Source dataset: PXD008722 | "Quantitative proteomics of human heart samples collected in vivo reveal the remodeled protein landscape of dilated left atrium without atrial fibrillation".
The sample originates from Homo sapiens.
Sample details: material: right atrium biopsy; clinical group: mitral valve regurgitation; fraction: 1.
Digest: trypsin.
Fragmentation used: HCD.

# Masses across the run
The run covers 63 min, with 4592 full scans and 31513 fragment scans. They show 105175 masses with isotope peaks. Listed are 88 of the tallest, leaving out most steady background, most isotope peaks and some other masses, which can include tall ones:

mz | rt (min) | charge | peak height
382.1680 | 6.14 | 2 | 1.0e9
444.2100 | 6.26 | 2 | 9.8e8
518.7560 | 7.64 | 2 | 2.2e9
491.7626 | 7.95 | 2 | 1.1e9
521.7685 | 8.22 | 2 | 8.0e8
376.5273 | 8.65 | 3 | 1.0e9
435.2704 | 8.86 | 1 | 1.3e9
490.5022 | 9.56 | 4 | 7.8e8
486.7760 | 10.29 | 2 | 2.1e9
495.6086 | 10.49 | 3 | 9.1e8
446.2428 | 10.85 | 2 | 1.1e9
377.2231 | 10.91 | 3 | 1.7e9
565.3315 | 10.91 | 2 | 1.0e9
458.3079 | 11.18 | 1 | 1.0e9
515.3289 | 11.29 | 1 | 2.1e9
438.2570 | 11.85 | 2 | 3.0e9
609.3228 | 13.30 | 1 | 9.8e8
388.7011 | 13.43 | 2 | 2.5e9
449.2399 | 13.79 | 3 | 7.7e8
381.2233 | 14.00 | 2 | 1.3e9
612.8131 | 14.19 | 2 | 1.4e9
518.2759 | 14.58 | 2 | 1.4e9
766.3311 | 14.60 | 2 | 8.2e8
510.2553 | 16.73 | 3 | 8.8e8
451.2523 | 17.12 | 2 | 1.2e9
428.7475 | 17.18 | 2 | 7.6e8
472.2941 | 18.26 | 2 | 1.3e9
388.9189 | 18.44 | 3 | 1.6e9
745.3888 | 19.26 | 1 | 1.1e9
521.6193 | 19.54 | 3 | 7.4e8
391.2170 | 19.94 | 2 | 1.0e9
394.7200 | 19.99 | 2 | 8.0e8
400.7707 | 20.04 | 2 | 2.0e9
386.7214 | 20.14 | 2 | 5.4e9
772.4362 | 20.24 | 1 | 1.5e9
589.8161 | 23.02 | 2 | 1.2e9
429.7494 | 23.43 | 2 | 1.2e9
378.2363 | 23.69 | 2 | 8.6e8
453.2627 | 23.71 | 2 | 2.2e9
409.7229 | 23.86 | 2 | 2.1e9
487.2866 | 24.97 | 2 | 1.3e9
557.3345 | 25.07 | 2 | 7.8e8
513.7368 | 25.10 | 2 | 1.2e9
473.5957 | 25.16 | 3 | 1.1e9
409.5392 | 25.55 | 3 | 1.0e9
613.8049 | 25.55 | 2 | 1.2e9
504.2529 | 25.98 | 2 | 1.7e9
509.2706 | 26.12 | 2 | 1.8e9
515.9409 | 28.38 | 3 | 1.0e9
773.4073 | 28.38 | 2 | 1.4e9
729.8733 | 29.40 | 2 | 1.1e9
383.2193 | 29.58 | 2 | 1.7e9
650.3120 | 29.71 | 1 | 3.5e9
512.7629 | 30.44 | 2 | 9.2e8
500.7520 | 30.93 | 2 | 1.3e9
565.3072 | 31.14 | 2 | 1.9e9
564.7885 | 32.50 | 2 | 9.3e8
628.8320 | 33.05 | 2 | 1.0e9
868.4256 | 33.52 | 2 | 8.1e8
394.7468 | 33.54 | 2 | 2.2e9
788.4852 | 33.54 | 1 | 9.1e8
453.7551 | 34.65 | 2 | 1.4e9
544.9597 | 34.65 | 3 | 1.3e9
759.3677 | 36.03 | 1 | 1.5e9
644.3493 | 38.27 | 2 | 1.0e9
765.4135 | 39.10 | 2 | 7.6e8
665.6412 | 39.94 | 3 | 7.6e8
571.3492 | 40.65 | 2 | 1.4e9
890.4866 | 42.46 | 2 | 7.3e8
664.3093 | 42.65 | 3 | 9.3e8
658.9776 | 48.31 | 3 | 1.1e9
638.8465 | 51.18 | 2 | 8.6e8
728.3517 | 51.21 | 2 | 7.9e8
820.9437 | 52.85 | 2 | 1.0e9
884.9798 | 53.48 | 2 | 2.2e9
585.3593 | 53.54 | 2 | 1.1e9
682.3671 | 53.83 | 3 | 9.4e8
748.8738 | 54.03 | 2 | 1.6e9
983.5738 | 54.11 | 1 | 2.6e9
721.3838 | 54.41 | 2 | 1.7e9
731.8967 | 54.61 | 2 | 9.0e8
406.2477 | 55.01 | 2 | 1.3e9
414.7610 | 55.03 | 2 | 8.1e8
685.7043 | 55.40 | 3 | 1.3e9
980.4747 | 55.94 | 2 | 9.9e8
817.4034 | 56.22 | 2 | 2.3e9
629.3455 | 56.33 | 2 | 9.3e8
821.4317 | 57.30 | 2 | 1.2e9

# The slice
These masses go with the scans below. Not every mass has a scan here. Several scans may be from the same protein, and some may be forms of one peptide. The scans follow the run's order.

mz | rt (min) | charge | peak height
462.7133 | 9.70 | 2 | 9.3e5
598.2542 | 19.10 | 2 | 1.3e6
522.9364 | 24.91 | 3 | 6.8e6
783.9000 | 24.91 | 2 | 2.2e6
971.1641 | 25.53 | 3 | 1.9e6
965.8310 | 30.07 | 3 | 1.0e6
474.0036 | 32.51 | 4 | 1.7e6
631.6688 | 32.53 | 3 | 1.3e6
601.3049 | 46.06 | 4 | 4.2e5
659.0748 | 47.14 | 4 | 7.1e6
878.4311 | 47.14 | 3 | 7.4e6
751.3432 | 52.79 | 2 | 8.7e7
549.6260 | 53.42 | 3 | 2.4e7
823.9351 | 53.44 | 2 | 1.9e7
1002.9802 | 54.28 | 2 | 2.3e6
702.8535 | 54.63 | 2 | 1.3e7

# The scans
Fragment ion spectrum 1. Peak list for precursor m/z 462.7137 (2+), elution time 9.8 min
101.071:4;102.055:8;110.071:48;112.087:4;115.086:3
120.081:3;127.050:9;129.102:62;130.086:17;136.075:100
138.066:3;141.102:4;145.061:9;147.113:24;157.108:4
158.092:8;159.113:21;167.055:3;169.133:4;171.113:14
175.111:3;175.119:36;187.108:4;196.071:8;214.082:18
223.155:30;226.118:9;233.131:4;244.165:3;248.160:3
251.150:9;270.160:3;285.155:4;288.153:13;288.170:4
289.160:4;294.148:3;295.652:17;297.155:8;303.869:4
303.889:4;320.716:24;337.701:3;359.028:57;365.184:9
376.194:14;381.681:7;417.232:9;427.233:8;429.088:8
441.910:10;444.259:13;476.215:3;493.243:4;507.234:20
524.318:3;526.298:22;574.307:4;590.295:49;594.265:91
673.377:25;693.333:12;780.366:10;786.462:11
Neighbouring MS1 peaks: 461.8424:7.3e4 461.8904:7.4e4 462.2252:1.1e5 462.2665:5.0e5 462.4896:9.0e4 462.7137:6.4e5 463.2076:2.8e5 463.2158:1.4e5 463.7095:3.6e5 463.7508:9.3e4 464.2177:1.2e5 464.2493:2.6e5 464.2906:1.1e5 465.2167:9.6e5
Proposed sequence: GSSVSMSGGR
How sure: 99%
Explained peaks: y6 594.265, y1 175.119, y5 507.234, b3-H2O 214.082, y4 376.194, y7 693.333, y8 780.366, b2 145.061, b2-H2O 127.050, y1-NH3 158.092, y8-H2O(2+) 381.681, Imm-R-NH3 112.087, y1-H2O 157.108, y3 289.160

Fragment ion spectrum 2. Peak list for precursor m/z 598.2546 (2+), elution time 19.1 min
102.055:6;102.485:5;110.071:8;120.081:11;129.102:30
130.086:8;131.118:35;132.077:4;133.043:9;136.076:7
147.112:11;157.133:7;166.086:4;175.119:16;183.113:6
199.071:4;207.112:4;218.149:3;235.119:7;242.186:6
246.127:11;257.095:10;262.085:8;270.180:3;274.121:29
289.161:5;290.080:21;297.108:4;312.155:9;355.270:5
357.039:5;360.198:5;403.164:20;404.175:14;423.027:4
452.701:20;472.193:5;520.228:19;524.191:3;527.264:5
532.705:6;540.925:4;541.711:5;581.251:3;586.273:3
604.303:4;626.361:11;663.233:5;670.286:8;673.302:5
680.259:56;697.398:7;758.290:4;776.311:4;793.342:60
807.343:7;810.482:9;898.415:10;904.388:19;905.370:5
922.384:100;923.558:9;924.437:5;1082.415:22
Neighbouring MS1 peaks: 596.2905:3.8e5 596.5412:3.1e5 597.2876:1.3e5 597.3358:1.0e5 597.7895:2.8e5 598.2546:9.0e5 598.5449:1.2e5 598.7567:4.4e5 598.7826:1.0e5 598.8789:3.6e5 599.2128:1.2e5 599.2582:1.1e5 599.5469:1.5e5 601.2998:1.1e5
Proposed sequence: LC[+57.0215]ELC[+57.0215]C[+57.0215]ANR
How sure: 99%
Explained peaks: y7 922.384, y6 793.342, y5 680.259, b2 274.121, y8 1082.415, internal C[+57.0215]E 290.080, b3 403.164, y4 520.228, y1 175.119, a2 246.127, Imm-C(cam) 133.043, internal C[+57.0215]E-CO 262.085, Imm-E 102.055, y8-H2O(2+) 532.705, y3 360.198, y5-NH3 663.233, y8(2+) 541.711, y2 289.161, y6-NH3 776.311

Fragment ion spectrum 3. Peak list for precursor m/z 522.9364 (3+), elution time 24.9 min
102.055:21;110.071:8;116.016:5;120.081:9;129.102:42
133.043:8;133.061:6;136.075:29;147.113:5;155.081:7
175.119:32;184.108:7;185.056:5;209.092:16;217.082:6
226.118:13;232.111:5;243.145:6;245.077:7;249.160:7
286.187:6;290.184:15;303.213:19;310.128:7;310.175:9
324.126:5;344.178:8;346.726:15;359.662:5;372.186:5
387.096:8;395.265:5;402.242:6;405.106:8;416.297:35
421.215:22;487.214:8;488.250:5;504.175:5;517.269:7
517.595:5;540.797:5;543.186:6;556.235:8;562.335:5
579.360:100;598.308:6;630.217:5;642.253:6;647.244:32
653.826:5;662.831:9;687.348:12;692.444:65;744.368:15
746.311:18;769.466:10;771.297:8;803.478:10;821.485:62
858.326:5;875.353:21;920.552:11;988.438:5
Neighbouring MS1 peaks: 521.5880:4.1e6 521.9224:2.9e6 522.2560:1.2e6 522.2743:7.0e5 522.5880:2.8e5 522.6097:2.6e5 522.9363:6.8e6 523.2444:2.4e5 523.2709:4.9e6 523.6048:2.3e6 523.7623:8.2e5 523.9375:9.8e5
Proposed sequence: NKEDC[+57.0215]VEIYIKR
How sure: 98%
Explained peaks: y4 579.360, y5 692.444, y6 821.485, y3 416.297, y1 175.119, b5 647.244, Imm-Y 136.075, Imm-E 102.055, b7 875.353, y2 303.213, b6 746.311, y4(2+) 290.184, y5(2+) 346.726, b2-NH3 226.118, y7 920.552, y6-H2O 803.478, y10(2+) 662.831, Imm-C(cam) 133.043, b4 487.214, internal EDC[+57.0215]-H2O 387.096, internal EDC[+57.0215] 405.106, internal ED 245.077, y2-NH3 286.187, b2 243.145, y6-H2O(2+) 402.242, y9(2+) 598.308, internal ED-CO 217.082, y8(2+) 540.797, b7-NH3 858.326, b5-NH3 630.217, y10-H2O(2+) 653.826, b3 372.186, b8 988.438, internal EDC[+57.0215]V 504.175, y4-NH3 562.335, b5(2+) 324.126

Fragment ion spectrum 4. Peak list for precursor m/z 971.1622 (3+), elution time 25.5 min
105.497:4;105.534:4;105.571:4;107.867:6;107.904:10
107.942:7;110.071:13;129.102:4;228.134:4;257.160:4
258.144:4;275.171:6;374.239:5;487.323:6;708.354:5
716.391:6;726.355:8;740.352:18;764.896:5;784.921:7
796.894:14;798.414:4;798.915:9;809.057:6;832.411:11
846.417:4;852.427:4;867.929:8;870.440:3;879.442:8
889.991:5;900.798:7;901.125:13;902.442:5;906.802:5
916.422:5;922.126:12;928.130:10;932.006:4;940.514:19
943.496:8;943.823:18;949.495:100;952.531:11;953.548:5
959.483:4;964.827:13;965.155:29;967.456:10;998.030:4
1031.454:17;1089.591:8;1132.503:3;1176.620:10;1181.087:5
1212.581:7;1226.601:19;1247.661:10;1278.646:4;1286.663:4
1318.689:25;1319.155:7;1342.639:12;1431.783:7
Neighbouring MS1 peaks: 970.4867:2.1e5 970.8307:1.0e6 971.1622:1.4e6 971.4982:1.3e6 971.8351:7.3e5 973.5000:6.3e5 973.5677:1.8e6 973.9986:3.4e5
Proposed sequence: INVM[+15.9949]NRGDDTPLHLAASHGHRDIVQK selected as M+1
How sure: 99%
Explained peaks: p-CH4SO(3+) 949.495, p-NH3(3+) 965.155, y12 1318.689, y17(2+) 940.514, b13(2+) 740.352, b9 1031.454, b14(2+) 796.894, Imm-H 110.071, p-H2O(3+) 964.827, b12 1342.639, b15(2+) 832.411, y8 952.531, y11 1247.661, y10 1176.620, b9-CH4SO 967.456, b16(2+) 867.929, y9 1089.591, y13 1431.783, b22(2+) 1212.581, y14(2+) 784.921, y2 275.171, y4 487.323, y13(2+) 716.391, y3 374.239, b17-H2O(2+) 902.442, y16(2+) 889.991, b8 916.422, y1-H2O 129.102, b12-CH4SO 1278.646, y18(2+) 998.030, y17-NH3(2+) 932.006, b8-CH4SO 852.427, y2-H2O 257.160, b2 228.134, y2-NH3 258.144, b10 1132.503

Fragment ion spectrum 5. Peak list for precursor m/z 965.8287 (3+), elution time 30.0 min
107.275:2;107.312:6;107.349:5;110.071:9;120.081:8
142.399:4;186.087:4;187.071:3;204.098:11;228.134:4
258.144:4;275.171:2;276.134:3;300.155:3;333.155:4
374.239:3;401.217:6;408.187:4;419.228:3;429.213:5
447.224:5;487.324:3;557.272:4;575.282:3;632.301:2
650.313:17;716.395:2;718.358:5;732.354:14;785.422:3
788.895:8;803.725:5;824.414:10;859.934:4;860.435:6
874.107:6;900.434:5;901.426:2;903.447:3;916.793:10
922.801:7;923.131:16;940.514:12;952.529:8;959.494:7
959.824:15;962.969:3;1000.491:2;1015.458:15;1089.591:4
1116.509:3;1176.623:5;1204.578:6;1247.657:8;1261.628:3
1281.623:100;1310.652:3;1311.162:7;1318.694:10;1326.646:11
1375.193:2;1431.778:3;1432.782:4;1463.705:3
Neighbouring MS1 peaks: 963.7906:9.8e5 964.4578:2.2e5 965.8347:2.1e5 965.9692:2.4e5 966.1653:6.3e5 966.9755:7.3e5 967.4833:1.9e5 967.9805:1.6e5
Proposed sequence: INVMNRGDDTPLHLAASHGHRDIVQK selected as M+1
How sure: 99%
Explained peaks: p-NH3(3+) 959.824, b9 1015.458, b13(2+) 732.354, y17(2+) 940.514, b12 1326.646, y12 1318.694, b15(2+) 824.414, Imm-H 110.071, b14(2+) 788.895, y11 1247.657, y8 952.529, b24(2+) M+1 1311.162, p-H2O(3+) 959.494, b22(2+) 1204.578, b16(2+) M+1 860.435, y10 1176.623, b8 900.434, y2-NH3 258.144, b16(2+) 859.934, y13 M+1 1432.782, y9 1089.591, b2 228.134, y13 1431.778, b17(2+) 903.447, y4 487.324, b18-H2O(2+) 962.969, y3 374.239, b10 1116.509, b13 1463.705, b24(2+) 1310.652, y2 275.171, b19(2+) 1000.491, y13(2+) 716.395

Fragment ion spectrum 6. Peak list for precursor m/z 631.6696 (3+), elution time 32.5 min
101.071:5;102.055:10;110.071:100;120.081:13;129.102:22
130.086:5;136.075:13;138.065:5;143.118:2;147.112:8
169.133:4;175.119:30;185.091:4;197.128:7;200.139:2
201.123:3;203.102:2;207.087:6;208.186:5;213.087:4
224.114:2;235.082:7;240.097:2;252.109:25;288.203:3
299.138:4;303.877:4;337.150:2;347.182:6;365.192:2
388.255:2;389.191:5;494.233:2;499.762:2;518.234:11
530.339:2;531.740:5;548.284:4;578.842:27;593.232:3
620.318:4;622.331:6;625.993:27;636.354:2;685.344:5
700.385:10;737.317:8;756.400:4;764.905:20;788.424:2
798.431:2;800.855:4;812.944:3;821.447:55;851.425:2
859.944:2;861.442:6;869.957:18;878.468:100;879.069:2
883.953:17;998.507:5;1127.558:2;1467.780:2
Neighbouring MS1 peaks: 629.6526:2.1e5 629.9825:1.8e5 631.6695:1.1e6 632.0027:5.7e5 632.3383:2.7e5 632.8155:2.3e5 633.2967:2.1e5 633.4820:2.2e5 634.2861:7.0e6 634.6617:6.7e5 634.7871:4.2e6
Proposed sequence: HNLEQDLVREELNKR
How sure: 99%
Explained peaks: y14(2+) 878.468, Imm-H 110.071, y13(2+) 821.447, y1 175.119, p-NH3(3+) 625.993, y9(2+) 578.842, b2 252.109, y12(2+) 764.905, y14-NH3(2+) 869.957, Imm-E 102.055, y11(2+) 700.385, b6 737.317, b2-NH3 235.082, b3-H2O 347.182, Imm-Q 101.071, y10(2+) 636.354, y4 530.339, b4 494.233, y6 788.424, b3 365.192, b14(2+) 859.944, a2 224.114, b14-NH3(2+) 851.425

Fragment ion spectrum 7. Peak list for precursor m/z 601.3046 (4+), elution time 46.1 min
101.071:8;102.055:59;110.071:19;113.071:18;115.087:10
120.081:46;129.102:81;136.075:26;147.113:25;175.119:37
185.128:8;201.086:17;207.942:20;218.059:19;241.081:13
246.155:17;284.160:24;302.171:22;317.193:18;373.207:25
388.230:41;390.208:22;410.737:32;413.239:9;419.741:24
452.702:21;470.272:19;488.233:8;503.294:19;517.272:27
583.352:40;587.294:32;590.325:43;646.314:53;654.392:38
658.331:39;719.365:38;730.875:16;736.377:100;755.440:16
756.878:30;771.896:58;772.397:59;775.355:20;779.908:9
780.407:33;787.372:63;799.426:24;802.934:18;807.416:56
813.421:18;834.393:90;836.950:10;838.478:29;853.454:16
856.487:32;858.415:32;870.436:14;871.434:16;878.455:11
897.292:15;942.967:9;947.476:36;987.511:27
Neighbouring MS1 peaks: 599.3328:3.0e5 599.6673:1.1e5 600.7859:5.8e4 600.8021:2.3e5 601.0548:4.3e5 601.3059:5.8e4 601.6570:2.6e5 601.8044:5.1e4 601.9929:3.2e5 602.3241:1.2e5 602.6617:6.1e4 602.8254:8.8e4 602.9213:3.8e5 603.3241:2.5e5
Proposed sequence: VRAMEAEAAGLREQLEEEAAAR selected as M+2
How sure: 99%
Explained peaks: y13(2+) 736.377, b7 787.372, y14(2+) M+1 772.397, Imm-E 102.055, y14(2+) 771.896, y15(2+) 807.416, y6 646.314, b2-NH3(2+) 120.081, y4 388.230, b6 658.331, y1 175.119, b8 858.415, b5 587.294, b14(2+) 756.878, y5 517.272, y7 775.355, y3 317.193, b15(2+) 813.421, y2 246.155, y8-H2O M+1 871.434, y8-H2O 870.436, Imm-Q 101.071

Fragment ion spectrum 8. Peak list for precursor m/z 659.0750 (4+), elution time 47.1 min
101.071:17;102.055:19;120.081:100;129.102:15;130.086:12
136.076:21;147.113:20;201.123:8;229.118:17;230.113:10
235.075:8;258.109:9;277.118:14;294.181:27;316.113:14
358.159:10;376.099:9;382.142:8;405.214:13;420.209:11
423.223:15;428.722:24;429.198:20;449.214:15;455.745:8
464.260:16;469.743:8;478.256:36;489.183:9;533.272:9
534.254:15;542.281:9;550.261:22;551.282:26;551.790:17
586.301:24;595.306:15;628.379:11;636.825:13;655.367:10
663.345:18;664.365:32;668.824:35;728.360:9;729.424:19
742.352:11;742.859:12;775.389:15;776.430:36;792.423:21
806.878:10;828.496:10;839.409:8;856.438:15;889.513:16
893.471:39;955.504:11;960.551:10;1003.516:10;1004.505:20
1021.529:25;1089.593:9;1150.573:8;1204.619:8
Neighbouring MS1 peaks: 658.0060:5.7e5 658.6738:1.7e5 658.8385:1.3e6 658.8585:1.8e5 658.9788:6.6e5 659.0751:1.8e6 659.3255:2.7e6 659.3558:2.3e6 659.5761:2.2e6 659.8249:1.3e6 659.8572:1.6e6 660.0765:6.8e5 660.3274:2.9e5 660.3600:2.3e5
Proposed sequence: KRAGGANSNVFSM[+15.9949]FEQTQIQEFK
How sure: 99%
Explained peaks: Imm-F 120.081, y7 893.471, b10(2+) 478.256, b13(2+) 668.824, y5 664.365, y2 294.181, y4 551.282, y8 1021.529, b12-H2O(2+) 586.301, b9(2+) 428.722, y6 792.423, y8-NH3 1004.505, y1 147.113, Imm-E 102.055, b11(2+) 551.790, Imm-Q 101.071, b9 856.438, b12(2+) 595.306, y4-NH3 534.254, y3 423.223, y1-H2O 129.102, internal FE 277.118, y3-H2O 405.214, b14(2+) M+1 742.859, y1-NH3 130.086, b10 955.504, b9-NH3(2+) 420.209, b14(2+) 742.352, b15(2+) 806.878, internal QT 230.113, b7 655.367, y8-H2O 1003.516, internal EQ 258.109, y4-H2O 533.272, internal SM[+15.9949] 235.075, internal FSM[+15.9949] 382.142, y9 1150.573, b10-NH3(2+) 469.743, b9-NH3 839.409

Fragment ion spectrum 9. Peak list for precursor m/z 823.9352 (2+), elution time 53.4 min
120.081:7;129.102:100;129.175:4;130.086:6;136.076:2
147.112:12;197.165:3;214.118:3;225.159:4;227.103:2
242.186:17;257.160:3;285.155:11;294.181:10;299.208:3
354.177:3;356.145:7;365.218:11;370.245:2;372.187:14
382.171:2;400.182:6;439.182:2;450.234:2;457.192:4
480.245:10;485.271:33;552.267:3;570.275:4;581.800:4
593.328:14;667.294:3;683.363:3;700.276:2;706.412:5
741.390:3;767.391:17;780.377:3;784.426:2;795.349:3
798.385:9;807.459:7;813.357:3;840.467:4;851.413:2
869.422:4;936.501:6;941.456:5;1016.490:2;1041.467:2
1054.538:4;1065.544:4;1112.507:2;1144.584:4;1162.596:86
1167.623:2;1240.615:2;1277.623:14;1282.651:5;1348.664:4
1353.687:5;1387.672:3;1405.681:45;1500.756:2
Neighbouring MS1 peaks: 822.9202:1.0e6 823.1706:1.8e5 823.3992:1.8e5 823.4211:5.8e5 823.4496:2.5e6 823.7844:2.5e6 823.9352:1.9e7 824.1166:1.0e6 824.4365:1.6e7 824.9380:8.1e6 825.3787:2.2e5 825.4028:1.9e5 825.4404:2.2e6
Proposed sequence: LKGADPEETILN[+0.9840]AFK
How sure: 99%
Explained peaks: y1-H2O 129.102, y10 1162.596, y13 1405.681, b5 485.271, b2 242.186, y14(2+) 767.391, y11 1277.623, y5 593.328, internal KGAD 372.187, y1 147.112, y3 365.218, y2 294.181, y4 480.245, y7 807.459, Imm-F 120.081, internal PEE 356.145, y8 936.501, y1-NH3 130.086, b9 941.456, b13 1353.687, y6 706.412, b12 1282.651, y9 1065.544, internal PEET 457.192, y10(2+) 581.800, y10-H2O 1144.584, b10 1054.538, b2-NH3 225.159, internal PEETI 570.275, y12 1348.664, y13-H2O 1387.672, b3 299.208, internal PEETIL 683.363, internal KGA 257.160, b4 370.245, internal PE 227.103, b11 1167.623, b14 1500.756

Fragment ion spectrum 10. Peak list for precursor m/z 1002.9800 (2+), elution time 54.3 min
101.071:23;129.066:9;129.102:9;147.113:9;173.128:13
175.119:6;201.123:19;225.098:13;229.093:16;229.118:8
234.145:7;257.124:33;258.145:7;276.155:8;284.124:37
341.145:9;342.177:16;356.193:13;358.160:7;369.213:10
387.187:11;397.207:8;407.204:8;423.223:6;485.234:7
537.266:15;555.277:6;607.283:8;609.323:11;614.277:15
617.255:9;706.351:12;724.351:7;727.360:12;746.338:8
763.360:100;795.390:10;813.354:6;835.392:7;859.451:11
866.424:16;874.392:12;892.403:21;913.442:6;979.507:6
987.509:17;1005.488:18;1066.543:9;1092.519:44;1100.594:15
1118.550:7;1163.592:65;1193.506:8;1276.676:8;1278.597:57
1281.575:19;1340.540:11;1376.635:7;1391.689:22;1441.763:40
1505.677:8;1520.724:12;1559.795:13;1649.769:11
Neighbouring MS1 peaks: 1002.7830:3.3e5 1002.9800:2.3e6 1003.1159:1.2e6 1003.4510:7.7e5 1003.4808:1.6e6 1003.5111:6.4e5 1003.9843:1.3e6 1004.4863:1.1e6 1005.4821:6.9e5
Proposed sequence: GAQVEEIWSLEPENFEK
How sure: 99%
Explained peaks: y6 763.360, y10 1278.597, y9 1092.519, b3 257.124, a2 101.071, y11 1391.689, y7 892.403, internal SL 201.123, y8 1005.488, y4 537.266, b6 614.277, internal SL-CO 173.128, b4 356.193, y7-H2O 874.392, y12 1520.724, b7 727.360, y13 1649.769, y1 147.113, internal PEN 341.145, internal PENFE 617.255, y1-H2O 129.102, b2 129.066, y2 276.155, y6-NH3 746.338, internal VE 229.118, b5 485.234, internal VEE 358.160, y2-H2O 258.145, y3 423.223, b8 913.442

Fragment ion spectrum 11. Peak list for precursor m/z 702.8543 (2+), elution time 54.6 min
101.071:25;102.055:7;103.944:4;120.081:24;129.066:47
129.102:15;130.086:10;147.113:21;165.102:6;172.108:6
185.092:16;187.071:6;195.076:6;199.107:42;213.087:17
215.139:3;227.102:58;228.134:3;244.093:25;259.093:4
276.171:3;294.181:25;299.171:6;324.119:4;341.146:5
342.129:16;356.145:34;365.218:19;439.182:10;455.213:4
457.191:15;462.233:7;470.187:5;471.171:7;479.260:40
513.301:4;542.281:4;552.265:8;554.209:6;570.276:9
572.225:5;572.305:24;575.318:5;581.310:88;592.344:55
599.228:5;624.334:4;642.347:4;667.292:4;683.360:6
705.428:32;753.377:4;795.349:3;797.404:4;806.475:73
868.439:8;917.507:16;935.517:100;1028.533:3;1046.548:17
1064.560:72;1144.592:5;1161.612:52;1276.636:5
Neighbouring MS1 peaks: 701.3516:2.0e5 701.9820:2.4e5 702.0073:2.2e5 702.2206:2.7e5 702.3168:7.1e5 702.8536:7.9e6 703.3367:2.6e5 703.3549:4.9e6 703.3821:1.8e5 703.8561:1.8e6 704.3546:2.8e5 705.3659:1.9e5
Against scan 9, the neutral mass is about 242.16 Da lighter. Recurring here: scan 9's y1, y2 and y3.
Proposed sequence: GADPEETILNAFK
How sure: 99%
Explained peaks: y8 935.517, y10(2+) 581.310, y7 806.475, y9 1064.560, internal PE 227.102, y5 592.344, y10 1161.612, b2 129.066, internal PE-CO 199.107, y4 479.260, internal PEE 356.145, y6 705.428, y2 294.181, b3 244.093, a2 101.071, Imm-F 120.081, y10-H2O(2+) 572.305, y1 147.113, y3 365.218, internal DP 213.087, y9-H2O 1046.548, internal DPE 342.129, y8-H2O 917.507, internal DP-CO 185.092, internal PEET 457.191, y1-H2O 129.102, y1-NH3 130.086, internal PEETI 570.276, Imm-E 102.055, y4-NH3 462.233, internal DPEE 471.171, internal PEETIL 683.360, internal LNA 299.171, internal AD 187.071, b6 599.228, b5 470.187, y11 1276.636, b4 341.146, y10-NH3 1144.592, y5-NH3 575.318, internal DPE-H2O 324.119, internal EE 259.093, internal LN 228.134, y2-H2O 276.171, b8-H2O 795.349, internal TI 215.139

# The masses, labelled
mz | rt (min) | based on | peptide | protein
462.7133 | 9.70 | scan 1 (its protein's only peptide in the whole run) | GSSVSMSGGR | TRIM63 (rests on one peptide)
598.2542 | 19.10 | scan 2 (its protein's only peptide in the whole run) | LC[+57.0215]ELC[+57.0215]C[+57.0215]ANR | ADCK1 (rests on one peptide)
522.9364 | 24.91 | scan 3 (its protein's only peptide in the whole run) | NKEDC[+57.0215]VEIYIKR | SELL (rests on one peptide)
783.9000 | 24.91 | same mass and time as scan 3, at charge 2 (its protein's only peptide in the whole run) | NKEDC[+57.0215]VEIYIKR | SELL (rests on one peptide)
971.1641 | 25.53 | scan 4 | INVM[+15.9949]NRGDDTPLHLAASHGHRDIVQK selected as M+1 | ILK
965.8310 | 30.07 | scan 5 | INVMNRGDDTPLHLAASHGHRDIVQK selected as M+1 | ILK
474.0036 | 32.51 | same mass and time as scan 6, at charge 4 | HNLEQDLVREELNKR | TAOK1
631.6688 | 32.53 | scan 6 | HNLEQDLVREELNKR | TAOK1
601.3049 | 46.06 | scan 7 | VRAMEAEAAGLREQLEEEAAAR selected as M+2 | MYH14
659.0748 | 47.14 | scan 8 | KRAGGANSNVFSM[+15.9949]FEQTQIQEFK | MYL2
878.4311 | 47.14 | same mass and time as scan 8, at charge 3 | KRAGGANSNVFSM[+15.9949]FEQTQIQEFK | MYL2
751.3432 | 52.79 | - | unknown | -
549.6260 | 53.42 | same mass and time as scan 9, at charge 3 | LKGADPEETILN[+0.9840]AFK | MYL2
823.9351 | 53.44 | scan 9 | LKGADPEETILN[+0.9840]AFK | MYL2
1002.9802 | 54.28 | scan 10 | GAQVEEIWSLEPENFEK | UCHL5
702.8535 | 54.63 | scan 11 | GADPEETILNAFK | MYL2

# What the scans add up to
- Scans 8, 9 and 11: 3 peptides of Myosin regulatory light chain 2, ventricular/cardiac muscle isoform (MYL2, P10916). These scans cover residues 8-30 and 90-104 of its 166 residues.